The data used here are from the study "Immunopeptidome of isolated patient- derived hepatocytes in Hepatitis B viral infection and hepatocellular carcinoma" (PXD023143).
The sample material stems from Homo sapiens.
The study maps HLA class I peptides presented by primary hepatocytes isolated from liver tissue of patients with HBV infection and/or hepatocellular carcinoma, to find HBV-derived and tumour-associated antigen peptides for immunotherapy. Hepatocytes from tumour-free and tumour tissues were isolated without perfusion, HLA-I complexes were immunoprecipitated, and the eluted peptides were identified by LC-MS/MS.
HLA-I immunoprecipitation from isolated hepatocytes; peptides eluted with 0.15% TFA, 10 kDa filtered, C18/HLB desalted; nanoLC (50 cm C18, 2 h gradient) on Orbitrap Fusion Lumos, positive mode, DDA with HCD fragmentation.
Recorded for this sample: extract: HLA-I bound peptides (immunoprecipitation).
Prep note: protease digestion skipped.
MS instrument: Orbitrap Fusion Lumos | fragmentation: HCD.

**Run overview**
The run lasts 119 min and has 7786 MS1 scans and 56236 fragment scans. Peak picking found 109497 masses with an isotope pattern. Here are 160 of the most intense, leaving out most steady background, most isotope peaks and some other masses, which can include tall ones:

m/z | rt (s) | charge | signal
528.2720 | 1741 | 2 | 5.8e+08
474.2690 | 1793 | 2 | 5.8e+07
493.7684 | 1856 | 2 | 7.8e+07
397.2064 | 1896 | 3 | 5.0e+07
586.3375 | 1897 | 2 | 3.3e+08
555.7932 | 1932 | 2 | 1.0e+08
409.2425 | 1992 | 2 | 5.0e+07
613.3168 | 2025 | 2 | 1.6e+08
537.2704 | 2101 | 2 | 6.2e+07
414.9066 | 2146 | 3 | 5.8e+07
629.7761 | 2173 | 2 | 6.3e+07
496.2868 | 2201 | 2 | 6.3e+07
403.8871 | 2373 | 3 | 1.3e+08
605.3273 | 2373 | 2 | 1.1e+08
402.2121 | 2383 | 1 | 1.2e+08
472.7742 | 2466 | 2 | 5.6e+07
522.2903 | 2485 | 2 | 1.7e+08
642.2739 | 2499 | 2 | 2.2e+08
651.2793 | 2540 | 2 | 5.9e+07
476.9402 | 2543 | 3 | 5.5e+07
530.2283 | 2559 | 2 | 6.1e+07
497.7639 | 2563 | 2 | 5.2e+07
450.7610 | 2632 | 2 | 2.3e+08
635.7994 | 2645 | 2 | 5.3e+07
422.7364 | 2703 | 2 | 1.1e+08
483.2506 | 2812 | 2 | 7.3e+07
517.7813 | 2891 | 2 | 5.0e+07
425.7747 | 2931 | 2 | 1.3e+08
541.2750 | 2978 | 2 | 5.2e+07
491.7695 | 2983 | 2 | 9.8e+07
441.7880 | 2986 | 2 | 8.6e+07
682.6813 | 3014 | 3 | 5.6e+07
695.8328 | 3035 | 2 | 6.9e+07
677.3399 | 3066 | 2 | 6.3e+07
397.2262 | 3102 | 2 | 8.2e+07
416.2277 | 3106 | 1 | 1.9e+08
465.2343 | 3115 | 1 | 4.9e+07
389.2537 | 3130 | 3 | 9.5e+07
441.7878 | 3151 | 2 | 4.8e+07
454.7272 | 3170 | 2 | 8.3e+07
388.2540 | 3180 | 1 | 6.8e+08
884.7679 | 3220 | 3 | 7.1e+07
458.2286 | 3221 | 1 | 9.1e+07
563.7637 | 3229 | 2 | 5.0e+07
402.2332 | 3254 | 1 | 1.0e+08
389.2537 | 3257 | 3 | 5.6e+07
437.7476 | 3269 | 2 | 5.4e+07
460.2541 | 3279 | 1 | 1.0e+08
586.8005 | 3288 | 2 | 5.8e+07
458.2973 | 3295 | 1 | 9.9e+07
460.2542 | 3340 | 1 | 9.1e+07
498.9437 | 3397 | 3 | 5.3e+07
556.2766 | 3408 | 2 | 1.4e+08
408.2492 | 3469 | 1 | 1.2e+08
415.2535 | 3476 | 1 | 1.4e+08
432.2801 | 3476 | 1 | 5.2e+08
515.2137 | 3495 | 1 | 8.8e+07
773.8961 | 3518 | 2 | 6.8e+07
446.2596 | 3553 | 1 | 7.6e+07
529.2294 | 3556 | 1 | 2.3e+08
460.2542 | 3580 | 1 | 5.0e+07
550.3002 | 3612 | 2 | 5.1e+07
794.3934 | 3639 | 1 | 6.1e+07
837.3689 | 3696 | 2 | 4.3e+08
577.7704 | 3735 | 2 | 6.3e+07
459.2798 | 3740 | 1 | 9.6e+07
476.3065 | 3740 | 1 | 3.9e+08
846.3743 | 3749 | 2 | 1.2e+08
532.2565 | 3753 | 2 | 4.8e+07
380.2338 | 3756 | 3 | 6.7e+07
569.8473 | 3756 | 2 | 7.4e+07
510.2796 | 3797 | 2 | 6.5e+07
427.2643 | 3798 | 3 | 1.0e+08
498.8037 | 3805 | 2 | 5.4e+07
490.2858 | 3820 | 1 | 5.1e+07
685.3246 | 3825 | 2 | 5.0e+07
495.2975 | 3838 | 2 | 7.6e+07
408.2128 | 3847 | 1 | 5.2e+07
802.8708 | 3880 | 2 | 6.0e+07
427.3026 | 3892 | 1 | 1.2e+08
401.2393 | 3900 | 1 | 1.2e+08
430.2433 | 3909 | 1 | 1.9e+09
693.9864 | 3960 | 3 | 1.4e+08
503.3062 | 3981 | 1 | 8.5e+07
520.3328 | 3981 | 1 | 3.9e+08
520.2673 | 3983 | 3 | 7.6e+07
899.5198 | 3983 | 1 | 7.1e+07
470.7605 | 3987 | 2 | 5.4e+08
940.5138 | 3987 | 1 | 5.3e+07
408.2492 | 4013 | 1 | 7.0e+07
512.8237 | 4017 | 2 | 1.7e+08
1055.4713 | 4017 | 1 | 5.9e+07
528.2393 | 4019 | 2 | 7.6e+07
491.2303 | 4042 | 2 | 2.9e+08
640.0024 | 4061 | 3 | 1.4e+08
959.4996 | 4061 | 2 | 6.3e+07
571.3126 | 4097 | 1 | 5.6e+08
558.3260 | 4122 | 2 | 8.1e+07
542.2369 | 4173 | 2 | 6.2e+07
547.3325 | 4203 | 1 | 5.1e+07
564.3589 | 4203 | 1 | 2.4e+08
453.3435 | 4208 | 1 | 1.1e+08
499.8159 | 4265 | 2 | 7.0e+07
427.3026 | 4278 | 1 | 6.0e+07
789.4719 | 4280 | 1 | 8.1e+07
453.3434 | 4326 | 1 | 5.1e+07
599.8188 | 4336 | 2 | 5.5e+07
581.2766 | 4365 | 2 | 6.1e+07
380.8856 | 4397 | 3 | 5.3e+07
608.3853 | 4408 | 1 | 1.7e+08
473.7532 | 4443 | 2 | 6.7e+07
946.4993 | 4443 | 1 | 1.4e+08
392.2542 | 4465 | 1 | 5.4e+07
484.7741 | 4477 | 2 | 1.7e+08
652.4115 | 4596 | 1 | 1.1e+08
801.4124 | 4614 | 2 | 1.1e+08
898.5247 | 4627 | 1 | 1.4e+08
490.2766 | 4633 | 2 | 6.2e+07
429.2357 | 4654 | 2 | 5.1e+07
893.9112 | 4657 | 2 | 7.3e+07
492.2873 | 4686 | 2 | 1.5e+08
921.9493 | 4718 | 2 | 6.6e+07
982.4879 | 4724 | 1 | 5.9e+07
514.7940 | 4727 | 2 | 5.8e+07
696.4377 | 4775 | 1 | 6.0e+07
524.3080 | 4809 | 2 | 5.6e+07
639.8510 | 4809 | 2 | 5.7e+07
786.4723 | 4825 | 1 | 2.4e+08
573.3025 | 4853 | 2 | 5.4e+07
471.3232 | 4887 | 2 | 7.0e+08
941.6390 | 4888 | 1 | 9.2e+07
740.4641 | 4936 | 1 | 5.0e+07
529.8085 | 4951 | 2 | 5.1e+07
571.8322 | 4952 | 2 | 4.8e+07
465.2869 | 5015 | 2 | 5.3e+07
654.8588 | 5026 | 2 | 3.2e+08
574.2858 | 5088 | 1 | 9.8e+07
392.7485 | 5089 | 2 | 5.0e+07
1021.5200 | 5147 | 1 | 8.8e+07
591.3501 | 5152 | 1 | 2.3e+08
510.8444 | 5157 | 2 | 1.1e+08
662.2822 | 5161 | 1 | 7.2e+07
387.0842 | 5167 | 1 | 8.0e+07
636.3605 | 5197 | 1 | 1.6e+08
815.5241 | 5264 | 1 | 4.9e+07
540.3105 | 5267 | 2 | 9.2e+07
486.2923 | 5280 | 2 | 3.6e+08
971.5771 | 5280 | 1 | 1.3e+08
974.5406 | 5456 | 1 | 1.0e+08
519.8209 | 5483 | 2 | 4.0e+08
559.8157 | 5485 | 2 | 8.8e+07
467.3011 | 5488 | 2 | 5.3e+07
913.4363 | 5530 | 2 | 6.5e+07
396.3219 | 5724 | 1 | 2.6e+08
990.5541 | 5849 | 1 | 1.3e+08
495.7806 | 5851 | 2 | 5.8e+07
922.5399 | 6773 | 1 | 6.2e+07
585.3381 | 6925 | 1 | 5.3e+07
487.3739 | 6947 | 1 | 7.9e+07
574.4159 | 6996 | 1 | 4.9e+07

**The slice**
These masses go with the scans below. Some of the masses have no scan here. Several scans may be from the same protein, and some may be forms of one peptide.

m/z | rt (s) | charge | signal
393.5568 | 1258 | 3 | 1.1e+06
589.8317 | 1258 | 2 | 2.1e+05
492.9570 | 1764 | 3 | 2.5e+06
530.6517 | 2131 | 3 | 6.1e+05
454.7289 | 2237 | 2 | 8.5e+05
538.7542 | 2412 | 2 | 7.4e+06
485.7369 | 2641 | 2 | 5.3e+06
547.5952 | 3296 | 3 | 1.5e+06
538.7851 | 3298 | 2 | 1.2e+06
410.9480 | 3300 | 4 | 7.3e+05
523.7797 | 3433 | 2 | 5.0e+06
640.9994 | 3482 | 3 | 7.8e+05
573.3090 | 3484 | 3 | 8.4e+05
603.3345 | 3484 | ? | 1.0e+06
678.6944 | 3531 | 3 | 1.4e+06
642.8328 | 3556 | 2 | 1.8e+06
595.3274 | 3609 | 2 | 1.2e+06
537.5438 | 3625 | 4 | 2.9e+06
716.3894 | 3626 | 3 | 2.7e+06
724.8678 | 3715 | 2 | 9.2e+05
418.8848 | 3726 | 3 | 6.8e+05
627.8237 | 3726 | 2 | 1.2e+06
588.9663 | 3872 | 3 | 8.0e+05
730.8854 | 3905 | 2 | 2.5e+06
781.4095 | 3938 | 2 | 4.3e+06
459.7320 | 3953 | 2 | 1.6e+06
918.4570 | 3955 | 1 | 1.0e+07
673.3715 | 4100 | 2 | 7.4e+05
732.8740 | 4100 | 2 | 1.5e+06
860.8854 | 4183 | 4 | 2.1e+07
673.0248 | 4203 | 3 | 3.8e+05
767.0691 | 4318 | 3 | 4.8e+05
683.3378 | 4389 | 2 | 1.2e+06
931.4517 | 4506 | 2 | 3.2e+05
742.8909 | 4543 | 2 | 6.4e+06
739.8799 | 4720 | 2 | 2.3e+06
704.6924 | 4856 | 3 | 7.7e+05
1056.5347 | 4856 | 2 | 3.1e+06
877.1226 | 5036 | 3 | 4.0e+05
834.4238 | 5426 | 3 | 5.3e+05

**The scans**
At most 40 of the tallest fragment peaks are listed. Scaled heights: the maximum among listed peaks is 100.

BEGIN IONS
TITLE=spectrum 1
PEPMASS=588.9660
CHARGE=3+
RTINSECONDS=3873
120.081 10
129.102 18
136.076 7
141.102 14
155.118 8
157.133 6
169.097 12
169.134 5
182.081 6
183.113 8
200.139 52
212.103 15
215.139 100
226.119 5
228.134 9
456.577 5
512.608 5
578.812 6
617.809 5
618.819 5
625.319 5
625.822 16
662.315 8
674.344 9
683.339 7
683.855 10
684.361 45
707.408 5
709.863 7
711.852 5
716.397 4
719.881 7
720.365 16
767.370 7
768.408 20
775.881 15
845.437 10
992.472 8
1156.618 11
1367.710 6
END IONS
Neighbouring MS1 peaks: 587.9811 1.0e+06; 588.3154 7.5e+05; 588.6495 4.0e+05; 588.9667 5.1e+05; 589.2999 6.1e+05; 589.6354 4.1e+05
First choice: DKGTM(ox)LGKIEFEGQPV
Confidence: fairly high, 90%
Protein: Carbamoyl-phosphate synthase [ammonia], mitochondrial (CPS1, P31327)
Assigned peaks:
215.139: y2
662.315: b6
618.819: b11++
683.339: b12++
711.852: b13++
775.881: b14++
226.119: b2-H2O
767.370: b14-NH3++
120.081: imm. F

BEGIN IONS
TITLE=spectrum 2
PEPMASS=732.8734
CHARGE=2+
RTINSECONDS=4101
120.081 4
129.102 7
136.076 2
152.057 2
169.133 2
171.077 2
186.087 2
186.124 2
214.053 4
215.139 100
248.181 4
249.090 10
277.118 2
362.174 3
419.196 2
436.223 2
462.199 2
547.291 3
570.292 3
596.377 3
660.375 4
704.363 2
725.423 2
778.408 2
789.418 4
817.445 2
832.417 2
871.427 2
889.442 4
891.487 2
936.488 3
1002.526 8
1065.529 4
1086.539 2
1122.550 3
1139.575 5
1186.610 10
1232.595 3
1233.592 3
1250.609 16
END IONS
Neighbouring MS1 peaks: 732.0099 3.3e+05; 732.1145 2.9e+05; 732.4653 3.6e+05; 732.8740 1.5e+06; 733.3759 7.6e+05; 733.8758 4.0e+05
First choice: TM(ox)LGKIEFEGQPV
Confidence: high, 99%
Protein: Carbamoyl-phosphate synthase [ammonia], mitochondrial (CPS1, P31327)
Assigned peaks:
215.139: y2
249.090: b2
362.174: b3
419.196: b4
547.291: b5
660.375: b6
789.418: b7
936.488: b8
1065.529: b9
1122.550: b10
1250.609: b11
1086.539: y10-NH3
596.377: b6-CH4SO
725.423: b7-CH4SO
1186.610: b11-CH4SO
1232.595: b11-H2O
1233.592: b11-NH3
186.087: internal GQ
186.124: internal GK
277.118: internal EF
462.199: internal FEGQ
120.081: imm. F

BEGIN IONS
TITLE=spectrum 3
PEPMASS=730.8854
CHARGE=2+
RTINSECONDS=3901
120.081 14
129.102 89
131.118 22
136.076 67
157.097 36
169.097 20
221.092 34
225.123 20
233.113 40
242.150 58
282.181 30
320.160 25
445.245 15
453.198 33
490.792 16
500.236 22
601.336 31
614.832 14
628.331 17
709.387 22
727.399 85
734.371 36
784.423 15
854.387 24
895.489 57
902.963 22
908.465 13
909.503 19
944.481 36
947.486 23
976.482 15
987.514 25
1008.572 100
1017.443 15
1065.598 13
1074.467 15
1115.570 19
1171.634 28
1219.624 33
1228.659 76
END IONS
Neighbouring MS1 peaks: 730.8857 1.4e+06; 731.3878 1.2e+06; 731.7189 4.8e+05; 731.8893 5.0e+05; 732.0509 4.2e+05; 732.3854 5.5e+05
First choice: LQEEKVPAIYGVD
Confidence: high, 99%
Protein: Carbamoyl-phosphate synthase [ammonia], mitochondrial (CPS1, P31327)
Assigned peaks:
233.113: y2
453.198: y4
734.371: y7
1219.624: y11
242.150: b2
500.236: b4
628.331: b5
727.399: b6
895.489: b8
1008.572: b9
1171.634: b10
1228.659: b11
614.832: b11++
225.123: b2-NH3
709.387: b6-H2O
129.102: internal GV-CO
157.097: internal GV
169.097: internal PA
221.092: internal YG
282.181: internal PAI
320.160: internal YGV
445.245: internal PAIY
601.336: internal PAIYGV
136.076: imm. Y

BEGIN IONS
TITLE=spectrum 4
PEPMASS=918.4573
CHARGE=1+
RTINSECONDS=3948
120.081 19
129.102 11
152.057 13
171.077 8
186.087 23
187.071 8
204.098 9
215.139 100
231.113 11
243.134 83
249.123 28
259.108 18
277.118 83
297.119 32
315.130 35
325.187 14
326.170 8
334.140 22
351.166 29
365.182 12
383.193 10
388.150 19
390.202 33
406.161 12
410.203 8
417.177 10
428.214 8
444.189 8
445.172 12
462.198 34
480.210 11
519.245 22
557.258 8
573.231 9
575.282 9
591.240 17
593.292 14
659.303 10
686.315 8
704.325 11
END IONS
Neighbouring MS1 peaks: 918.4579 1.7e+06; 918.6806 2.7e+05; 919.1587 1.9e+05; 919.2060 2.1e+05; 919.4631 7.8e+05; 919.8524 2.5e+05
Relative to scan 2, the neutral mass is about 546.28 Da lighter. Recurring here: that scan's y2. Shifted by that mass: that scan's b7 to 243.134 (b2 here), b8 to 390.202 (b3 here), b9 to 519.245 (b4 here), b11 to 704.325 (b6 here).
First choice: IEFEGQPV
Confidence: high, 99%
Protein: Carbamoyl-phosphate synthase [ammonia], mitochondrial (CPS1, P31327)
Assigned peaks:
215.139: y2
243.134: b2
390.202: b3
519.245: b4
704.325: b6
325.187: y3-H2O
383.193: y4-NH3
659.303: y6-NH3
686.315: b6-H2O
297.119: internal EGQ-H2O
315.130: internal EGQ
334.140: internal FEG
388.150: internal EFE-H2O
406.161: internal EFE
462.198: internal FEGQ
120.081: imm. F

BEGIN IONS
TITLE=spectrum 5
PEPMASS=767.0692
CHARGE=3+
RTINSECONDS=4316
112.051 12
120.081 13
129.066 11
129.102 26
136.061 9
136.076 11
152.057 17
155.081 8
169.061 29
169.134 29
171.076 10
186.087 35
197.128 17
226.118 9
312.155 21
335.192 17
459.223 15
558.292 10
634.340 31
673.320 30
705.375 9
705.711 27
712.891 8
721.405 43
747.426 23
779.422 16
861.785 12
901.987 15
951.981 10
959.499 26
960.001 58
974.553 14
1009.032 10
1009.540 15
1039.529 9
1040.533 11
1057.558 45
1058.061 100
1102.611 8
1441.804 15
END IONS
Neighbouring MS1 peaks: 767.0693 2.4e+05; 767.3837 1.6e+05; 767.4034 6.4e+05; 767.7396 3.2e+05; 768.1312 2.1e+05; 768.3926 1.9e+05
First choice: GQPVDFVDPNKQNLIAEVSTK
Confidence: high, 99%
Protein: Carbamoyl-phosphate synthase [ammonia], mitochondrial (CPS1, P31327)
Assigned peaks:
335.192: y3
634.340: y6
747.426: y7
974.553: y9
1102.611: y10
1441.804: y13
721.405: y13++
901.987: y16++
959.499: y17++
1009.032: y18++
1057.558: y19++
705.375: y19+++
186.087: b2
129.102: y1-H2O
712.891: y13-NH3++
169.061: b2-NH3
312.155: internal PVD
459.223: internal PVDF
558.292: internal PVDFV
673.320: internal PVDFVD
120.081: imm. F
960.001: y17++ iso1
1009.540: y18++ iso1
1058.061: y19++ iso1

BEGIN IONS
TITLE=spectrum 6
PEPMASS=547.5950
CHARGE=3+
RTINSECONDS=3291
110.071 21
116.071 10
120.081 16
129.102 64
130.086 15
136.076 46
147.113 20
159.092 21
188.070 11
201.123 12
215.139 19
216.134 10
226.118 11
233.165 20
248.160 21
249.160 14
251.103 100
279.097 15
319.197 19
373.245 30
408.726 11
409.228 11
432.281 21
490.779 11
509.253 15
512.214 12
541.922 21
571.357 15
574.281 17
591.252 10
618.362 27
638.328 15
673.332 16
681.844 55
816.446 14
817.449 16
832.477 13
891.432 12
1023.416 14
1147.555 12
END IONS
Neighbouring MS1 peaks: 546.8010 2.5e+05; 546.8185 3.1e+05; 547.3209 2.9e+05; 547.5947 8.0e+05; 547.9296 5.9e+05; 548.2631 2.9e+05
First choice: DYSKDYNHWLATK
Confidence: high, 99%
Protein: Carbamoyl-phosphate synthase [ammonia], mitochondrial (CPS1, P31327)
Assigned peaks:
147.113: y1
248.160: y2
319.197: y3
432.281: y4
618.362: y5
1147.555: y9
574.281: y9++
638.328: y10++
681.844: y11++
509.253: y12+++
279.097: b2
1023.416: b8
512.214: b8++
129.102: y1-H2O
130.086: y1-NH3
116.071: y2-NH3++
673.332: y11-NH3++
251.103: a2
541.922: precursor-NH3+++
216.134: internal SK
110.071: imm. H
136.076: imm. Y
159.092: imm. W

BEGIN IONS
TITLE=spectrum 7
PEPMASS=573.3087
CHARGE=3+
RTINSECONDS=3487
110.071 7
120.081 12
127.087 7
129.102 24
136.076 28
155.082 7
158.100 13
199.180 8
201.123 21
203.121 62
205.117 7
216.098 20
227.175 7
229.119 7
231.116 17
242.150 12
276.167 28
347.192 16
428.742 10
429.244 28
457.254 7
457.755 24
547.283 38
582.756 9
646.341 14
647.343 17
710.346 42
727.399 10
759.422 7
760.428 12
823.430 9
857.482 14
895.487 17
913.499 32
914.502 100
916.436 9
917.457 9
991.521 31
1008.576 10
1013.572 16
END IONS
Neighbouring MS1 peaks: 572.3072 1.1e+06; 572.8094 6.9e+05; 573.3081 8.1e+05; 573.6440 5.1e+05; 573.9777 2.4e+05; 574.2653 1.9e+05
Against scan 3, this peptide measures about 257.15 Da heavier. Shared peaks include scan 3's b2, b6, b8 and b9. Moved by the same mass: that scan's y4 to 710.346 (y6 here), y7 to 991.521 (y9 here).
First choice: LQEEKVPAIYGVDTR
Confidence: fairly high, 90%
Protein: Carbamoyl-phosphate synthase [ammonia], mitochondrial (CPS1, P31327)
Assigned peaks:
276.167: y2
547.283: y5
710.346: y6
823.430: y7
991.521: y9
242.150: b2
727.399: b6
895.487: b8
1008.576: b9
136.076: imm. Y

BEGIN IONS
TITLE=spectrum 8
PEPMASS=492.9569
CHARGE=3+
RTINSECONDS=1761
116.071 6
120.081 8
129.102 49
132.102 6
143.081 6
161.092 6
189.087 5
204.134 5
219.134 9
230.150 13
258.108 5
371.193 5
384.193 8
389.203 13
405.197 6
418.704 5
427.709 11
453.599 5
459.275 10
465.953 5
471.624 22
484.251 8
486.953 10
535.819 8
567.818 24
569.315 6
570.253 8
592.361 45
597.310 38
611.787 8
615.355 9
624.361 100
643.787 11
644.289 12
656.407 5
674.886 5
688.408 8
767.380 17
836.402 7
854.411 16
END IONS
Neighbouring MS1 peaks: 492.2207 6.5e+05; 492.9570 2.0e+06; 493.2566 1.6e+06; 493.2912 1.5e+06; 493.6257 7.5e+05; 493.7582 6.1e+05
First choice: TKIIRDKGTM(ox)LGK
Confidence: fairly high, 90%
Protein: Carbamoyl-phosphate synthase [ammonia], mitochondrial (CPS1, P31327)
Assigned peaks:
204.134: y2
567.818: y10++
624.361: y11++
688.408: y12++
459.275: y12+++
230.150: b2
129.102: y1-H2O
535.819: y10-CH4SO++
592.361: y11-CH4SO++
615.355: y11-H2O++
656.407: y12-CH4SO++
471.624: precursor-CH4SO+++
486.953: precursor-H2O+++

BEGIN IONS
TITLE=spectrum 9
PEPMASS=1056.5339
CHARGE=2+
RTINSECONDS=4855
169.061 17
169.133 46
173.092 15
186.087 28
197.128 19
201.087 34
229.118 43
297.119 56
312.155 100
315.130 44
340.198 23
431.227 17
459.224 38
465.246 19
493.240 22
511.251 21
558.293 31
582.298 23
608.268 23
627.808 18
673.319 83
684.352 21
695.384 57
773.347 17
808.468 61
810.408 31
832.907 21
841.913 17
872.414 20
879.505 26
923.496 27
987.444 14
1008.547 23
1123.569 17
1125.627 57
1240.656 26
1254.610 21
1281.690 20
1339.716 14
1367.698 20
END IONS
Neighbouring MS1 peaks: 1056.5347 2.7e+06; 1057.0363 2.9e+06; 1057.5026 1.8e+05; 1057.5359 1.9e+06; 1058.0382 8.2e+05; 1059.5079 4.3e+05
First choice: EGQPVDFVDPNKQNLIAEV
Confidence: fairly high, 90%
Protein: Carbamoyl-phosphate synthase [ammonia], mitochondrial (CPS1, P31327)
Assigned peaks:
1125.627: y10
1240.656: y11
1339.716: y12
315.130: b3
511.251: b5
773.347: b7
872.414: b8
987.444: b9
229.118: y2-H2O
169.061: b2-H2O
297.119: b3-H2O
493.240: b5-H2O
608.268: b6-H2O
832.907: b15-NH3++
312.155: internal PVD
340.198: internal PNK
459.224: internal PVDF
558.293: internal PVDFV
582.298: internal PNKQN
673.319: internal PVDFVD
695.384: internal PNKQNL

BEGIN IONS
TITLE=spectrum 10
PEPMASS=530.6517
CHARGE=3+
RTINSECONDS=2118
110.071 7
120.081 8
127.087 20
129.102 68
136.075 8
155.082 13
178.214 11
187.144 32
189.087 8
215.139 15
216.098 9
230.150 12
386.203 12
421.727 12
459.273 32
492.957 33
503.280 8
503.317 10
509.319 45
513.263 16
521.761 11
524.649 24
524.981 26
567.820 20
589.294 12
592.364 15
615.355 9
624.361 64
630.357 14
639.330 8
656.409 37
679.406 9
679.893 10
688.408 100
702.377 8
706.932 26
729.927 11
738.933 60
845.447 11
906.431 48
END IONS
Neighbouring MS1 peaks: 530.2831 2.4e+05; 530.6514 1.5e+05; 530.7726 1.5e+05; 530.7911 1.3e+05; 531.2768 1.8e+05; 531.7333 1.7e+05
Relative to scan 8, this peptide measures about 113.08 Da heavier. Recurring here: scan 8's y10++, y11++, y12++ and y12+++.
First choice: LTKIIRDKGTM(ox)LGK
Confidence: fairly high, 90%
Protein: Carbamoyl-phosphate synthase [ammonia], mitochondrial (CPS1, P31327)
Assigned peaks:
567.820: y10++
624.361: y11++
688.408: y12++
459.273: y12+++
738.933: y13++
492.957: y13+++
215.139: b2
129.102: y1-H2O
592.364: y11-CH4SO++
615.355: y11-H2O++
656.409: y12-CH4SO++
679.406: y12-H2O++
679.893: y12-NH3++
706.932: y13-CH4SO++
729.927: y13-H2O++
187.144: a2
509.319: precursor-CH4SO+++
524.649: precursor-H2O+++
524.981: precursor-NH3+++
230.150: internal TK

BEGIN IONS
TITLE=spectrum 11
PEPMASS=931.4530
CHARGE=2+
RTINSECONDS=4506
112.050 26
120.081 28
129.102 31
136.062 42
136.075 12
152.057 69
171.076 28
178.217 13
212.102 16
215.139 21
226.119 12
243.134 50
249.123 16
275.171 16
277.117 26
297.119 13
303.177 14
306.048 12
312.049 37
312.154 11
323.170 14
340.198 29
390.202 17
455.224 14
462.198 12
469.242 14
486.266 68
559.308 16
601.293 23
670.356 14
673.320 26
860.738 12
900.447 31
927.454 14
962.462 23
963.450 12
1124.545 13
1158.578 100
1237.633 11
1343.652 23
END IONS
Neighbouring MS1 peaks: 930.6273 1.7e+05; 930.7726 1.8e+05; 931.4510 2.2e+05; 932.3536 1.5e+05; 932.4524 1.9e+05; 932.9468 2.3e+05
Relative to scan 4, this peptide measures about 943.44 Da heavier. Recurring here: that scan's b2 and b3. Shifted by that mass: scan 4's y2 to 1158.578 (y10 here).
First choice: IEFEGQPVDFVDPNKQ
Confidence: high, 99%
Protein: Carbamoyl-phosphate synthase [ammonia], mitochondrial (CPS1, P31327)
Assigned peaks:
275.171: y2
486.266: y4
601.293: y5
962.462: y8
1158.578: y10
1343.652: y12
243.134: b2
390.202: b3
900.447: b8
469.242: y4-NH3
215.139: a2
212.102: internal PN
226.119: internal QP
249.123: internal EF-CO
277.117: internal EF
312.154: internal PVD
340.198: internal PNK
455.224: internal DPNK
462.198: internal FEGQ
673.320: internal PVDFVD
120.081: imm. F

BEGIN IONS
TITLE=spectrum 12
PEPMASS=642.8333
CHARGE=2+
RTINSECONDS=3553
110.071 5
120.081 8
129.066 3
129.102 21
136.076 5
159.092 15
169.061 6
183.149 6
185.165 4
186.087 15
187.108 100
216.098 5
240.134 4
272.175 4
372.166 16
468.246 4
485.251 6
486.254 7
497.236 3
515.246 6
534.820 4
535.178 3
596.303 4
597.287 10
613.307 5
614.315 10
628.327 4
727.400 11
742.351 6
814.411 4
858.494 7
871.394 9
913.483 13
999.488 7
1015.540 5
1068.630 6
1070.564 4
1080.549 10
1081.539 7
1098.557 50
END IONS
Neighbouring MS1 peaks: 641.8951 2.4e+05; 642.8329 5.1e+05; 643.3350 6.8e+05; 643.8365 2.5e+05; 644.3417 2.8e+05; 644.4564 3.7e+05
First choice: GQWLQEEKVPA
Confidence: high, 99%
Protein: Carbamoyl-phosphate synthase [ammonia], mitochondrial (CPS1, P31327)
Assigned peaks:
187.108: y2
186.087: b2
372.166: b3
485.251: b4
613.307: b5
742.351: b6
871.394: b7
999.488: b8
1098.557: b9
169.061: b2-NH3
1080.549: b9-H2O
1081.539: b9-NH3
1070.564: a9
486.254: internal EEKV
515.246: internal QEEK
159.092: imm. W

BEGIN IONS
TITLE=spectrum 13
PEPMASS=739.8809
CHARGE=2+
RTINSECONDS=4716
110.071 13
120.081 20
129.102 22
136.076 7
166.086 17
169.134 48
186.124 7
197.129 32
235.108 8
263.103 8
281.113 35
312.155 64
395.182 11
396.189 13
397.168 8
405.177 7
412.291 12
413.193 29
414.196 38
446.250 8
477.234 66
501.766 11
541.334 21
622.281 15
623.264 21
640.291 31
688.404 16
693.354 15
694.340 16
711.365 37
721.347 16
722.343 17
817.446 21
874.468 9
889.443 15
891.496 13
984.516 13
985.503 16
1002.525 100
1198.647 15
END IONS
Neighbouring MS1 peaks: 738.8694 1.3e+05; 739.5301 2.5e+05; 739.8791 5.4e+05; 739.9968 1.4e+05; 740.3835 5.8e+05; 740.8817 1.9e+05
First choice: LGKIEFEGQPVDF
Confidence: high, 99%
Protein: Carbamoyl-phosphate synthase [ammonia], mitochondrial (CPS1, P31327)
Assigned peaks:
166.086: y1
281.113: y2
477.234: y4
412.291: b4
541.334: b5
688.404: b6
817.446: b7
874.468: b8
1002.525: b9
501.766: b9++
1198.647: b11
263.103: y2-H2O
984.516: b9-H2O
985.503: b9-NH3
169.134: internal PV-CO
186.124: internal GK
197.129: internal PV
312.155: internal PVD
120.081: imm. F

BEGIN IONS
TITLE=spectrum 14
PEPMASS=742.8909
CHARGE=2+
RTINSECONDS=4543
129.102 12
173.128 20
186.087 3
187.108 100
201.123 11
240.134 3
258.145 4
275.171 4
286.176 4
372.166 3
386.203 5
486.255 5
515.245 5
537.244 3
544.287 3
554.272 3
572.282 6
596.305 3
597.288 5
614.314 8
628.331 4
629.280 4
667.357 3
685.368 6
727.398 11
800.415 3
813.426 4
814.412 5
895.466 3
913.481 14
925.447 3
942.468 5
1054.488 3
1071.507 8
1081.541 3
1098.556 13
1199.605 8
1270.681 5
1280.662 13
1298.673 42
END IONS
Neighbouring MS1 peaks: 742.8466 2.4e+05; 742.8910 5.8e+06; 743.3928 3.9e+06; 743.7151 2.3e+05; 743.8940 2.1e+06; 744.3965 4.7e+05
Compared with scan 12, this peptide measures about 200.12 Da heavier. Recurring here: that scan's y2. Moved by the same mass: scan 12's b2 to 386.203 (b4 here), b3 to 572.282 (b5 here), b4 to 685.368 (b6 here), b5 to 813.426 (b7 here), b6 to 942.468 (b8 here).
First choice: SLGQWLQEEKVPA
Confidence: high, 99%
Protein: Carbamoyl-phosphate synthase [ammonia], mitochondrial (CPS1, P31327)
Assigned peaks:
187.108: y2
286.176: y3
800.415: y7
201.123: b2
258.145: b3
386.203: b4
572.282: b5
685.368: b6
813.426: b7
942.468: b8
1071.507: b9
1199.605: b10
1298.673: b11
240.134: b3-H2O
554.272: b5-H2O
667.357: b6-H2O
925.447: b8-NH3
1054.488: b9-NH3
1280.662: b11-H2O
173.128: a2
544.287: a5
1270.681: a11
186.087: internal GQ
372.166: internal GQW
486.255: internal EEKV
515.245: internal QEEK

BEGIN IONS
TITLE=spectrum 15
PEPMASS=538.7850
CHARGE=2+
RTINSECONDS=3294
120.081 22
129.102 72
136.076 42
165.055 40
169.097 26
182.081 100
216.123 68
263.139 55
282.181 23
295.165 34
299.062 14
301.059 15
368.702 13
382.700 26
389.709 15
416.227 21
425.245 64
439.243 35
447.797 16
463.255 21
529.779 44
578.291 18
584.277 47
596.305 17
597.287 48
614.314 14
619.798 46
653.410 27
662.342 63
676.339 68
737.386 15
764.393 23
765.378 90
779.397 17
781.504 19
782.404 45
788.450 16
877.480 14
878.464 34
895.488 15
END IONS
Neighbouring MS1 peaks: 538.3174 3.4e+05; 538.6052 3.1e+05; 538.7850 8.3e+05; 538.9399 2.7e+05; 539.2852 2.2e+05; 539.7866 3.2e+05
First choice: QEEKVPAIY
Confidence: fairly high, 90%
Protein: Carbamoyl-phosphate synthase [ammonia], mitochondrial (CPS1, P31327)
Assigned peaks:
182.081: y1
295.165: y2
463.255: y4
614.314: b5
782.404: b7
895.488: b8
596.305: b5-H2O
597.287: b5-NH3
764.393: b7-H2O
765.378: b7-NH3
382.700: b7-H2O++
877.480: b8-H2O
878.464: b8-NH3
439.243: b8-H2O++
529.779: precursor-H2O++
169.097: internal PA
282.181: internal PAI
136.076: imm. Y

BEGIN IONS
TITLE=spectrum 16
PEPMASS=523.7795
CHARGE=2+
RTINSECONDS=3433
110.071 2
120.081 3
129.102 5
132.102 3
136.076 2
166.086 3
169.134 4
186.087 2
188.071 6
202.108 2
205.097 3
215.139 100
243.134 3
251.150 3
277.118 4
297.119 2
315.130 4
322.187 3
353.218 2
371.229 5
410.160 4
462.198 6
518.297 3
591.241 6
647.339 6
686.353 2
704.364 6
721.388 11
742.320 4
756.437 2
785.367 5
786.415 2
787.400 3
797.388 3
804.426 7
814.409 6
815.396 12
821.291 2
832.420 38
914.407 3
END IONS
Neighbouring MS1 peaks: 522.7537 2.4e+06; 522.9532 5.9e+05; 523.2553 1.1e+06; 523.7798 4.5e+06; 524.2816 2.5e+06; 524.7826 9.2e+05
Relative to scan 4, the neutral mass is about 128.09 Da heavier. The peaks in common include scan 4's y2. Moved by the same mass: scan 4's b2 to 371.229 (b3 here), b3 to 518.297 (b4 here), b4 to 647.339 (b5 here), b6 to 832.420 (b7 here).
First choice: KIEFEGQPV
Confidence: high, 99%
Protein: Carbamoyl-phosphate synthase [ammonia], mitochondrial (CPS1, P31327)
Assigned peaks:
215.139: y2
371.229: b3
518.297: b4
647.339: b5
704.364: b6
832.420: b7
353.218: b3-H2O
686.353: b6-H2O
814.409: b7-H2O
815.396: b7-NH3
804.426: a7
186.087: internal GQ
243.134: internal IE
277.118: internal EF
297.119: internal EGQ-H2O
315.130: internal EGQ
462.198: internal FEGQ
120.081: imm. F

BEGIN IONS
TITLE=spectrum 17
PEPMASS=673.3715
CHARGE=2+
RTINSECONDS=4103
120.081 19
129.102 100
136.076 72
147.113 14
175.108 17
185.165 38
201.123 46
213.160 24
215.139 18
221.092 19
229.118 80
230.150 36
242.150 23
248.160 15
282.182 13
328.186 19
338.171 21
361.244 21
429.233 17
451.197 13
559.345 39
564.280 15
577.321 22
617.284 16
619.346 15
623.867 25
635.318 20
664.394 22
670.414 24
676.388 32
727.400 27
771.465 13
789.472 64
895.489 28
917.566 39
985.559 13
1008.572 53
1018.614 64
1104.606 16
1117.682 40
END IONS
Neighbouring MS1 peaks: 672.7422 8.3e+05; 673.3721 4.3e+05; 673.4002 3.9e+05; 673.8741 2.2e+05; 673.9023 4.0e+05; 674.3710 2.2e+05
Compared with scan 3, the neutral mass is about 115.03 Da lighter. The peaks in common include that scan's b2, b6, b8 and b9. Shifted by that mass: that scan's y4 to 338.171 (y3 here), y7 to 619.346 (y6 here).
First choice: LQEEKVPAIYGV
Confidence: fairly high, 90%
Protein: Carbamoyl-phosphate synthase [ammonia], mitochondrial (CPS1, P31327)
Assigned peaks:
175.108: y2
338.171: y3
619.346: y6
242.150: b2
727.400: b6
895.489: b8
1008.572: b9
577.321: b10-H2O++
282.182: internal PAI
136.076: imm. Y

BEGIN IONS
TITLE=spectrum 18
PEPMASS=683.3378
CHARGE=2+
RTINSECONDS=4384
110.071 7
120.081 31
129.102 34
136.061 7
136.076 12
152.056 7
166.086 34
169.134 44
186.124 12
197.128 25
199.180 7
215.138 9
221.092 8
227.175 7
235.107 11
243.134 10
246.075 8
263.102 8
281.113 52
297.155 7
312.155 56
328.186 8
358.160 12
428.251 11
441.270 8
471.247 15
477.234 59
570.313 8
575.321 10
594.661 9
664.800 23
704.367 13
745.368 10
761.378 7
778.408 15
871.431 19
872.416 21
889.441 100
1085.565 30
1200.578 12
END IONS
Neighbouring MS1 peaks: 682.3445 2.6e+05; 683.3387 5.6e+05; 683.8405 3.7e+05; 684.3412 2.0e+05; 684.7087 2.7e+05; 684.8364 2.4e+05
Relative to scan 13, the neutral mass is about 113.09 Da lighter. Shared peaks include scan 13's y1, y2 and y4. Moved by the same mass: scan 13's b5 to 428.251 (b4 here), b6 to 575.321 (b5 here), b7 to 704.367 (b6 here), b8 to 761.378 (b7 here), b9 to 889.441 (b8 here).
First choice: GKIEFEGQPVDF
Confidence: high, 99%
Protein: Carbamoyl-phosphate synthase [ammonia], mitochondrial (CPS1, P31327)
Assigned peaks:
166.086: y1
281.113: y2
477.234: y4
186.124: b2
428.251: b4
575.321: b5
704.367: b6
761.378: b7
889.441: b8
1085.565: b10
1200.578: b11
263.102: y2-H2O
871.431: b8-H2O
872.416: b8-NH3
169.134: internal PV-CO
197.128: internal PV
215.138: internal IE-CO
243.134: internal IE
312.155: internal PVD
120.081: imm. F

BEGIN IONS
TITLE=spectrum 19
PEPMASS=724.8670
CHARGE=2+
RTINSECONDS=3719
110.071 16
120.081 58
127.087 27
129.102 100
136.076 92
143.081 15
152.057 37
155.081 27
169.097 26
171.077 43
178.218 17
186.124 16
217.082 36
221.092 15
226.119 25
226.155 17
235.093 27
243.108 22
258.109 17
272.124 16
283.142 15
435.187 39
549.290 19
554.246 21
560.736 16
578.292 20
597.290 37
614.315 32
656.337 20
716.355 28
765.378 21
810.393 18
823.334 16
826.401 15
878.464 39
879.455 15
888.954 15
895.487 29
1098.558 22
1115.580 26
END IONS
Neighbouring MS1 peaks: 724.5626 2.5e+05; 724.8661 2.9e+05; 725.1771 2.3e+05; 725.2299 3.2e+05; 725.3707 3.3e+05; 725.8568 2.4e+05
Against scan 15, the neutral mass is about 372.16 Da heavier. Shared peaks include that scan's b5 and b8. Shifted by that mass: that scan's y1 to 554.246 (y5 here).
First choice: QEEKVPAIYGVDT
Confidence: fairly high, 90%
Protein: Carbamoyl-phosphate synthase [ammonia], mitochondrial (CPS1, P31327)
Assigned peaks:
235.093: y2
554.246: y5
258.109: b2
614.315: b5
895.487: b8
1115.580: b10
217.082: y2-H2O
597.290: b5-NH3
765.378: b7-NH3
878.464: b8-NH3
549.290: b10-H2O++
656.337: b12-H2O++
716.355: precursor-NH3++
169.097: internal PA
221.092: internal YG
272.124: internal GVD
435.187: internal YGVD
136.076: imm. Y

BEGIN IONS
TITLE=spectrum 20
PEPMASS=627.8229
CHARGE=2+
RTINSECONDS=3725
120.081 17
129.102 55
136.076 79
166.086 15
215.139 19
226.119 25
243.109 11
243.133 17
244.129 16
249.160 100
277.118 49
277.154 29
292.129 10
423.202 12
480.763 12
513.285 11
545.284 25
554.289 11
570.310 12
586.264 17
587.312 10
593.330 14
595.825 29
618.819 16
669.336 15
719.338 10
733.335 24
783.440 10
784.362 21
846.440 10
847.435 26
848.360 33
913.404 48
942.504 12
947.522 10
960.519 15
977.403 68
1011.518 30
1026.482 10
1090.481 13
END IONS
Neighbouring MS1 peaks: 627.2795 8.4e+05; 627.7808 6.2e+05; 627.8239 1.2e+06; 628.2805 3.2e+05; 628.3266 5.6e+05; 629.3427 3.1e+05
First choice: DKGTM(ox)LGKIEF
Confidence: high, 99%
Protein: Carbamoyl-phosphate synthase [ammonia], mitochondrial (CPS1, P31327)
Assigned peaks:
166.086: y1
593.330: y5
1011.518: y9
570.310: y10++
244.129: b2
719.338: b7
847.435: b8
960.519: b9
480.763: b9++
545.284: b10++
277.118: y2-H2O
947.522: y9-CH4SO
226.119: b2-H2O
783.440: b8-CH4SO
942.504: b9-H2O
595.825: precursor-CH4SO++
618.819: precursor-H2O++
120.081: imm. F
Probable second peptide in the scan: YLEDFYTRM(ox) (2+), giving b2 277.154, y3 423.202, y4 586.264, y5 733.335, y6 848.360, y7 977.403, y8 1090.481

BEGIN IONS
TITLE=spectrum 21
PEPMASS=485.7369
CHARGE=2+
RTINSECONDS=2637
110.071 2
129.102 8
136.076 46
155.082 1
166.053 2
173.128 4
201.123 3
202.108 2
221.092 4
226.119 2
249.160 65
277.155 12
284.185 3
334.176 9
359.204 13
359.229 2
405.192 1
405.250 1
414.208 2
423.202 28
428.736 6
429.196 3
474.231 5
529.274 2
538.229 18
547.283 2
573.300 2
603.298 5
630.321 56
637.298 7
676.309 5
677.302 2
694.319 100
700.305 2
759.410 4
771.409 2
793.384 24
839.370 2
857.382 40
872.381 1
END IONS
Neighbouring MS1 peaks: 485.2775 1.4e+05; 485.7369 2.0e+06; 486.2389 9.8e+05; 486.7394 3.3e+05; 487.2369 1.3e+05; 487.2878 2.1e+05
First choice: IYGVDTRM(ox)
Confidence: high, 99%
Protein: Carbamoyl-phosphate synthase [ammonia], mitochondrial (CPS1, P31327)
Assigned peaks:
166.053: y1
423.202: y3
538.229: y4
637.298: y5
694.319: y6
857.382: y7
429.196: y7++
277.155: b2
334.176: b3
359.204: y3-CH4SO
405.192: y3-H2O
474.231: y4-CH4SO
573.300: y5-CH4SO
630.321: y6-CH4SO
676.309: y6-H2O
793.384: y7-CH4SO
839.370: y7-H2O
249.160: a2
221.092: internal YG
136.076: imm. Y

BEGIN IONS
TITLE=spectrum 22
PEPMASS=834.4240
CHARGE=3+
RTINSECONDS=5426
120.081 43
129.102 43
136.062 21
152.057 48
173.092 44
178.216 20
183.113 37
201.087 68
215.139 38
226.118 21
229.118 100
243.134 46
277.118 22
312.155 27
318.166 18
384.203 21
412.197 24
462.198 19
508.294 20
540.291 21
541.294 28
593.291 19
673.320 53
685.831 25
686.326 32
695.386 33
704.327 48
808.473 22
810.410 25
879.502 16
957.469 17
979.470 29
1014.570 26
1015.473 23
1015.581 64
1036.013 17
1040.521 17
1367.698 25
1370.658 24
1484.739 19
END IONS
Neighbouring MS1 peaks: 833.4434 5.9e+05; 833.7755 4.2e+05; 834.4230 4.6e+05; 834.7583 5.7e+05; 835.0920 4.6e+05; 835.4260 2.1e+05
First choice: IEFEGQPVDFVDPNKQNLIAEV
Confidence: fairly high, 90%
Protein: Carbamoyl-phosphate synthase [ammonia], mitochondrial (CPS1, P31327)
Assigned peaks:
318.166: y3
243.134: b2
704.327: b6
1015.473: b9
979.470: b17++
1036.013: b18++
229.118: y2-H2O
215.139: a2
312.155: internal PVD
462.198: internal FEGQ
673.320: internal PVDFVD
695.386: internal PNKQNL
120.081: imm. F

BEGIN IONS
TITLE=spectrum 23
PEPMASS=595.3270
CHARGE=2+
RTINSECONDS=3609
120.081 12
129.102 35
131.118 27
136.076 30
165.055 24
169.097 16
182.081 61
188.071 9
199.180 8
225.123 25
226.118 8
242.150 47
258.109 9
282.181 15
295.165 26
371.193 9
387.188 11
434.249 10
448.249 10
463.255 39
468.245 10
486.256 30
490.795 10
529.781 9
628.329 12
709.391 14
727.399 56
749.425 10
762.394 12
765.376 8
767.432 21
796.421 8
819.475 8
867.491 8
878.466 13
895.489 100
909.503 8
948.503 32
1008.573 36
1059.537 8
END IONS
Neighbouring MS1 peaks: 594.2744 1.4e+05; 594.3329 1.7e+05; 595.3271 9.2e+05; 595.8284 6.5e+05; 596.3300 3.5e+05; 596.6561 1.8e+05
Relative to scan 15, this peptide measures about 113.08 Da heavier. Shared peaks include scan 15's y1, y2 and y4. Shifted by that mass: scan 15's b5 to 727.399 (b6 here), b7 to 895.489 (b8 here), b8 to 1008.573 (b9 here).
First choice: LQEEKVPAIY
Confidence: high, 99%
Protein: Carbamoyl-phosphate synthase [ammonia], mitochondrial (CPS1, P31327)
Assigned peaks:
182.081: y1
295.165: y2
463.255: y4
948.503: y8
242.150: b2
371.193: b3
628.329: b5
727.399: b6
895.489: b8
448.249: b8++
1008.573: b9
1059.537: y9-NH3
529.781: y9-H2O++
225.123: b2-NH3
709.391: b6-H2O
878.466: b8-NH3
867.491: a8
169.097: internal PA
258.109: internal QE
282.181: internal PAI
387.188: internal EEK
486.256: internal EEKV
136.076: imm. Y

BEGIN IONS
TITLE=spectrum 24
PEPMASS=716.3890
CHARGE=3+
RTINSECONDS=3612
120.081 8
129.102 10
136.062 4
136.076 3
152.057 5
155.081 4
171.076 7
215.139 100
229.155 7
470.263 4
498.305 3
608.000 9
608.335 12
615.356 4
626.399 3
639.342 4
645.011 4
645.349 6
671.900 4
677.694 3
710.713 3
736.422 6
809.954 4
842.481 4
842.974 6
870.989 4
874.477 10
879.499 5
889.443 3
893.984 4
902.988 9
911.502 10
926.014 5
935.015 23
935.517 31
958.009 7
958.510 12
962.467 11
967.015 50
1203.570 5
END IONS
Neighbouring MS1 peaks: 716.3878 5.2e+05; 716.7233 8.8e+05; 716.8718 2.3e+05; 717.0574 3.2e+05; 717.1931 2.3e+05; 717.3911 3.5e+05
Relative to scan 1, the neutral mass is about 382.27 Da heavier. The peaks in common include scan 1's y2. Moved by the same mass, divided by the ion's charge: scan 1's b11++ to 809.954 (b14++ here), b12++ to 874.477 (b15++ here), b13++ to 902.988 (b16++ here), b14++ to 967.015 (b17++ here).
First choice: IIRDKGTM(ox)LGKIEFEGQPV
Confidence: high, 99%
Protein: Carbamoyl-phosphate synthase [ammonia], mitochondrial (CPS1, P31327)
Assigned peaks:
215.139: y2
498.305: b4
626.399: b5
615.356: b11++
671.900: b12++
736.422: b13++
809.954: b14++
874.477: b15++
902.988: b16++
967.015: b17++
893.984: b16-H2O++
958.009: b17-H2O++
958.510: b17-NH3++
710.713: precursor-NH3+++
120.081: imm. F

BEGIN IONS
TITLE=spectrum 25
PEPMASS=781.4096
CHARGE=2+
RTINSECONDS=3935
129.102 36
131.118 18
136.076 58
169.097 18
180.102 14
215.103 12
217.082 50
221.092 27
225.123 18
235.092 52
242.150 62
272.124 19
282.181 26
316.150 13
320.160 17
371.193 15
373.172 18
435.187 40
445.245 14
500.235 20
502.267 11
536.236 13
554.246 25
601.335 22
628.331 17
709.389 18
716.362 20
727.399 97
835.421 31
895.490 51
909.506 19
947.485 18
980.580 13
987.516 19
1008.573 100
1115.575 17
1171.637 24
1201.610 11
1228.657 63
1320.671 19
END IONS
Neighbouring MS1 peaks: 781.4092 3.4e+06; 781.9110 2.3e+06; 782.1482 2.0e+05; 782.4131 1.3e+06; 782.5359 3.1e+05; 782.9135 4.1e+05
Against scan 3, this peptide measures about 101.05 Da heavier. Shared peaks include scan 3's b2, b4, b5, b6, b8, b9, b10 and b11. Shifted by that mass: scan 3's y4 to 554.246 (y5 here), y7 to 835.421 (y8 here), y11 to 1320.671 (y12 here).
First choice: LQEEKVPAIYGVDT
Confidence: high, 99%
Protein: Carbamoyl-phosphate synthase [ammonia], mitochondrial (CPS1, P31327)
Assigned peaks:
235.092: y2
554.246: y5
835.421: y8
1320.671: y12
242.150: b2
371.193: b3
500.235: b4
628.331: b5
727.399: b6
895.490: b8
1008.573: b9
1171.637: b10
1228.657: b11
217.082: y2-H2O
316.150: y3-H2O
373.172: y4-H2O
536.236: y5-H2O
225.123: b2-NH3
709.389: b6-H2O
980.580: a9
169.097: internal PA
215.103: internal VD
221.092: internal YG
272.124: internal GVD
282.181: internal PAI
320.160: internal YGV
435.187: internal YGVD
445.245: internal PAIY
502.267: internal PAIYG
601.335: internal PAIYGV
136.076: imm. Y

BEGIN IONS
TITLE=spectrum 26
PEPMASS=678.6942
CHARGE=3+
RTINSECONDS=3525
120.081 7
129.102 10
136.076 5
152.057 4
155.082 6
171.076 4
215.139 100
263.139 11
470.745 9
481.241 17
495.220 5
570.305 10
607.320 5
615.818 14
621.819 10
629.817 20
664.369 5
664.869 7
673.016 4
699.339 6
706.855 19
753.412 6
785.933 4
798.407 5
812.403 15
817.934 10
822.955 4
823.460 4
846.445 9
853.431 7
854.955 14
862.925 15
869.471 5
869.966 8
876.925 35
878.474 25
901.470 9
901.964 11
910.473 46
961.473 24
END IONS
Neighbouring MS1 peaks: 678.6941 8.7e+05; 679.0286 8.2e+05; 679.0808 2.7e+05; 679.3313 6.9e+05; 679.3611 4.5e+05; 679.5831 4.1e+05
Relative to scan 24, this peptide measures about 113.08 Da lighter. The peaks in common include scan 24's y2. Shifted by that mass, divided by the ion's charge: scan 24's b14++ to 753.412 (b13++ here), b15++ to 817.934 (b14++ here), b16++ to 846.445 (b15++ here), b17++ to 910.473 (b16++ here).
First choice: IRDKGTM(ox)LGKIEFEGQPV
Confidence: low, 60%
Protein: Carbamoyl-phosphate synthase [ammonia], mitochondrial (CPS1, P31327), if the peptide is right
Assigned peaks:
215.139: y2
753.412: b13++
817.934: b14++
846.445: b15++
910.473: b16++
901.470: b16-H2O++
901.964: b16-NH3++
673.016: precursor-NH3+++
120.081: imm. F

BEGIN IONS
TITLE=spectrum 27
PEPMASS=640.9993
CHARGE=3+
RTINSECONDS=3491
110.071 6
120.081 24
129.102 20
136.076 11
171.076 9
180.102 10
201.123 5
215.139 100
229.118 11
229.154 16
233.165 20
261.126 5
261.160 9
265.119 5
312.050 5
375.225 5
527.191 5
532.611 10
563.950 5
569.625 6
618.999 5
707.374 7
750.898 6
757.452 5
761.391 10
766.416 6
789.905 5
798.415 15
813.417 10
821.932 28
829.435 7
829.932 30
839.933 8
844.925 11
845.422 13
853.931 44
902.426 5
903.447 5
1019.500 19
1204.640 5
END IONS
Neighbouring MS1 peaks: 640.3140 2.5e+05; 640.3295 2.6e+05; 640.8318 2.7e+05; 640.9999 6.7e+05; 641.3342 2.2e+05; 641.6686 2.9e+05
Against scan 1, this peptide measures about 156.10 Da heavier. Shared peaks include that scan's y2. Shifted by that mass, divided by the ion's charge: that scan's b12++ to 761.391 (b13++ here), b13++ to 789.905 (b14++ here), b14++ to 853.931 (b15++ here).
First choice: RDKGTM(ox)LGKIEFEGQPV
Confidence: low, 60%
Protein: Carbamoyl-phosphate synthase [ammonia], mitochondrial (CPS1, P31327), if the peptide is right
Assigned peaks:
215.139: y2
761.391: b13++
789.905: b14++
853.931: b15++
844.925: b15-H2O++
845.422: b15-NH3++
120.081: imm. F

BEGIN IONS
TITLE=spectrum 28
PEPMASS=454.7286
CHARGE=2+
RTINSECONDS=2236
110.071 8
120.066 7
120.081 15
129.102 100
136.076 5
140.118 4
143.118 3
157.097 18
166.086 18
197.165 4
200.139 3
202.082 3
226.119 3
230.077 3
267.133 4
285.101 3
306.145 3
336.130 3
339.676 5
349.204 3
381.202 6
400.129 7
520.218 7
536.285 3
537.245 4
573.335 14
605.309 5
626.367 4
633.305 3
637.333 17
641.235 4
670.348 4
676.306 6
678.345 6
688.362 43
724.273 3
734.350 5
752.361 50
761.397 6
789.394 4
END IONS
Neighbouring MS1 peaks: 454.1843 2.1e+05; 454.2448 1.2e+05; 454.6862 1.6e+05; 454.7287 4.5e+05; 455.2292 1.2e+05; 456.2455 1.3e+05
First choice: GVDTRM(ox)LT
Confidence: high, 99%
Protein: Carbamoyl-phosphate synthase [ammonia], mitochondrial (CPS1, P31327)
Assigned peaks:
120.066: y1
536.285: y4
637.333: y5
752.361: y6
157.097: b2
676.306: b6
789.394: b7
573.335: y5-CH4SO
688.362: y6-CH4SO
734.350: y6-H2O
129.102: a2
761.397: a7
520.218: internal DTRM(ox)

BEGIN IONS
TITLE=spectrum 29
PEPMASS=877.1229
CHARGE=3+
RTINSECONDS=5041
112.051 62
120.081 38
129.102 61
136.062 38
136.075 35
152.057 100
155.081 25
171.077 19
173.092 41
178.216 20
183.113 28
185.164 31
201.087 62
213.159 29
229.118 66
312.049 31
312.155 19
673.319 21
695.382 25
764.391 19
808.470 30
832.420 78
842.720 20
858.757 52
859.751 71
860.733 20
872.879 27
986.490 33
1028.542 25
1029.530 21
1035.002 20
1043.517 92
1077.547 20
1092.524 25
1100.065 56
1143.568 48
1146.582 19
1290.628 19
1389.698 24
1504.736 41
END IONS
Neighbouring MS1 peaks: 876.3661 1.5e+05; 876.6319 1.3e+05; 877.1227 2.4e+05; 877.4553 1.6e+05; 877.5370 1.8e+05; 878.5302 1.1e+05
Relative to scan 22, the neutral mass is about 128.10 Da heavier. Shifted by that mass, divided by the ion's charge: scan 22's b6 to 832.420 (b7 here), b9 to 1143.568 (b10 here), b17++ to 1043.517 (b18++ here), b18++ to 1100.065 (b19++ here).
First choice: KIEFEGQPVDFVDPNKQNLIAEV
Confidence: fairly high, 90%
Protein: Carbamoyl-phosphate synthase [ammonia], mitochondrial (CPS1, P31327)
Assigned peaks:
832.420: b7
1028.542: b9
1143.568: b10
1290.628: b11
1389.698: b12
1504.736: b13
986.490: b17++
1043.517: b18++
1100.065: b19++
229.118: y2-H2O
1035.002: b18-NH3++
312.155: internal PVD
673.319: internal PVDFVD
695.382: internal PNKQNL
120.081: imm. F

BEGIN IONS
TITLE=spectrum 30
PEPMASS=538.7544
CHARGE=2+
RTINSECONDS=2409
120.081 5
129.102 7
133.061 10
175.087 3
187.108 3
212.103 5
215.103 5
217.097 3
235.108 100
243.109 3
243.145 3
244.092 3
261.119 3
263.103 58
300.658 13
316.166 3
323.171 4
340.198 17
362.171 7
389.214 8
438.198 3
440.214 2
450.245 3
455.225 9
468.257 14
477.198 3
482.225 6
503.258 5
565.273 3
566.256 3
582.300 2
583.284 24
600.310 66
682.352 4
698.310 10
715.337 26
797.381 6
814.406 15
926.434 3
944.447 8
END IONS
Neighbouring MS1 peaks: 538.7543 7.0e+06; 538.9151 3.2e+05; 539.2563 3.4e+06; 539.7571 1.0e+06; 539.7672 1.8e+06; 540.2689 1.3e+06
First choice: DFVDPNKQN
Confidence: high, 99%
Protein: Carbamoyl-phosphate synthase [ammonia], mitochondrial (CPS1, P31327)
Assigned peaks:
133.061: y1
261.119: y2
389.214: y3
503.258: y4
600.310: y5
300.658: y5++
715.337: y6
814.406: y7
263.103: b2
362.171: b3
477.198: b4
944.447: b8
243.109: y2-H2O
244.092: y2-NH3
583.284: y5-NH3
698.310: y6-NH3
797.381: y7-NH3
926.434: b8-H2O
235.108: a2
187.108: internal VD-CO
212.103: internal PN
215.103: internal VD
243.145: internal NK
340.198: internal PNK
455.225: internal DPNK
468.257: internal PNKQ
120.081: imm. F

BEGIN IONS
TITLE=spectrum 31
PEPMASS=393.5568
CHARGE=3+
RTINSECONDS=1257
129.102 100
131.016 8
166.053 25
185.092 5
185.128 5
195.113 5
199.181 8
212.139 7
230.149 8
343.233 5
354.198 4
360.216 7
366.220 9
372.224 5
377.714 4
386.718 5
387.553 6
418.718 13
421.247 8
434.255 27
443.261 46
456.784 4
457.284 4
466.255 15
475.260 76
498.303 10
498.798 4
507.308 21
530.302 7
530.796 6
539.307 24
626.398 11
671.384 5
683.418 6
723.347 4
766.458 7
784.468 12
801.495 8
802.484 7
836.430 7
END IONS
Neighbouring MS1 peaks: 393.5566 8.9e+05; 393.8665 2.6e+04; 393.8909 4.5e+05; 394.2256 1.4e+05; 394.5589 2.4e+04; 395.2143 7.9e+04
Compared with scan 8, this peptide measures about 298.20 Da lighter. Shared peaks include scan 8's b2. Moved by the same mass, divided by the ion's charge: that scan's y10++ to 418.718 (y7++ here), y11++ to 475.260 (y8++ here), y12++ to 539.307 (y9++ here).
First choice: TKIIRDKGTM(ox)
Confidence: high, 99%
Protein: Carbamoyl-phosphate synthase [ammonia], mitochondrial (CPS1, P31327)
Assigned peaks:
166.053: y1
723.347: y6
836.430: y7
418.718: y7++
475.260: y8++
539.307: y9++
230.149: b2
343.233: b3
456.784: b8++
507.308: b9++
386.718: y7-CH4SO++
443.261: y8-CH4SO++
466.255: y8-H2O++
530.302: y9-H2O++
530.796: y9-NH3++
212.139: b2-H2O
498.303: b9-H2O++
498.798: b9-NH3++
372.224: precursor-CH4SO+++
387.553: precursor-H2O+++
457.284: b8++ iso1

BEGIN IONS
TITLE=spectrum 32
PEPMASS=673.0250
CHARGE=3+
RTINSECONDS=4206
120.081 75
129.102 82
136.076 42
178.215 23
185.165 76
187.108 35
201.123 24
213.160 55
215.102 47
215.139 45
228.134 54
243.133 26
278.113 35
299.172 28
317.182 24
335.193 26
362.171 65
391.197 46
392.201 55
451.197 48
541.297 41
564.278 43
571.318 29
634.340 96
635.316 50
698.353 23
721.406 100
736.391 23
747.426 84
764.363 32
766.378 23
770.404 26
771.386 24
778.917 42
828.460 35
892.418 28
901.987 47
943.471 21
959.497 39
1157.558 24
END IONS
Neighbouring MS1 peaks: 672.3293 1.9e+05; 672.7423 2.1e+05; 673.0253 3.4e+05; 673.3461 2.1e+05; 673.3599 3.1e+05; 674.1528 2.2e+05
Compared with scan 5, the neutral mass is about 282.13 Da lighter. The peaks in common include that scan's y3, y6, y7, y13++, y16++ and y17++.
First choice: VDFVDPNKQNLIAEVSTK
Confidence: high, 99%
Protein: Carbamoyl-phosphate synthase [ammonia], mitochondrial (CPS1, P31327)
Assigned peaks:
335.193: y3
634.340: y6
747.426: y7
721.406: y13++
778.917: y14++
901.987: y16++
959.497: y17++
215.102: b2
362.171: b3
1157.558: b10
129.102: y1-H2O
317.182: y3-H2O
770.404: y14-NH3++
187.108: a2
228.134: internal NL
120.081: imm. F

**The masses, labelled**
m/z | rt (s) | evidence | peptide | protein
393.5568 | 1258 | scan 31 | TKIIRDKGTM(ox) | CPS1
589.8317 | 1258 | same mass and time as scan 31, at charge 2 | TKIIRDKGTM(ox) | CPS1
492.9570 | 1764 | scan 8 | TKIIRDKGTM(ox)LGK | CPS1
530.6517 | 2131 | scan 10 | LTKIIRDKGTM(ox)LGK | CPS1
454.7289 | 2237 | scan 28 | GVDTRM(ox)LT | CPS1
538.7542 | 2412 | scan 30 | DFVDPNKQN | CPS1
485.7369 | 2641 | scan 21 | IYGVDTRM(ox) | CPS1
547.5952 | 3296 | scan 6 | DYSKDYNHWLATK | CPS1
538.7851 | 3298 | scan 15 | QEEKVPAIY | CPS1
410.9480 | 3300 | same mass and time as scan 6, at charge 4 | DYSKDYNHWLATK | CPS1
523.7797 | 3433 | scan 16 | KIEFEGQPV | CPS1
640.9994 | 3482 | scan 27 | RDKGTM(ox)LGKIEFEGQPV (uncertain) | CPS1, if the peptide is right
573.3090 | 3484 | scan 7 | LQEEKVPAIYGVDTR | CPS1
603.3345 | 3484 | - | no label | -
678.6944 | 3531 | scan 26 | IRDKGTM(ox)LGKIEFEGQPV (uncertain) | CPS1, if the peptide is right
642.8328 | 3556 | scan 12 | GQWLQEEKVPA | CPS1
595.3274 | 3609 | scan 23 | LQEEKVPAIY | CPS1
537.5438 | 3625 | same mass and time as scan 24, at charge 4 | IIRDKGTM(ox)LGKIEFEGQPV | CPS1
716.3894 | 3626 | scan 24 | IIRDKGTM(ox)LGKIEFEGQPV | CPS1
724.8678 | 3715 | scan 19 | QEEKVPAIYGVDT | CPS1
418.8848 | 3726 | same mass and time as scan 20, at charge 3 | DKGTM(ox)LGKIEF | CPS1
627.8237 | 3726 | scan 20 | DKGTM(ox)LGKIEF | CPS1
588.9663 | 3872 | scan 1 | DKGTM(ox)LGKIEFEGQPV | CPS1
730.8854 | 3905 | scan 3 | LQEEKVPAIYGVD | CPS1
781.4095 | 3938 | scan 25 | LQEEKVPAIYGVDT | CPS1
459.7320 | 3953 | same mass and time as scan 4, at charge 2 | IEFEGQPV | CPS1
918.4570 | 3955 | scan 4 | IEFEGQPV | CPS1
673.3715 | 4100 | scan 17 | LQEEKVPAIYGV | CPS1
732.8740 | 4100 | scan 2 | TM(ox)LGKIEFEGQPV | CPS1
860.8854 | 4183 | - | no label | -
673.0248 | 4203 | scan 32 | VDFVDPNKQNLIAEVSTK | CPS1
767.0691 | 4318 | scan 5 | GQPVDFVDPNKQNLIAEVSTK | CPS1
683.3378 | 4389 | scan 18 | GKIEFEGQPVDF | CPS1
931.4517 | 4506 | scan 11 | IEFEGQPVDFVDPNKQ | CPS1
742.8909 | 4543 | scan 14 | SLGQWLQEEKVPA | CPS1
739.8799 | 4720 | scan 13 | LGKIEFEGQPVDF | CPS1
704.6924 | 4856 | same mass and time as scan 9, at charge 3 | EGQPVDFVDPNKQNLIAEV | CPS1
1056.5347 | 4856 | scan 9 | EGQPVDFVDPNKQNLIAEV | CPS1
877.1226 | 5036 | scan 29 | KIEFEGQPVDFVDPNKQNLIAEV | CPS1
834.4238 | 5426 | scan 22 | IEFEGQPVDFVDPNKQNLIAEV | CPS1

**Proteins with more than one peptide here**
- Scans 1, 2, 3, 4, 5, 6, 7, 8, 9, 10, 11, 12, 13, 14, 15, 16, 17, 18, 19, 20, 21, 22, 23, 24, 25, 28, 29, 30, 31 and 32: 30 peptides of Carbamoyl-phosphate synthase [ammonia], mitochondrial (CPS1, P31327). These scans cover residues 135-207 of its 1500 residues. Scans 26 and 27 may belong here too.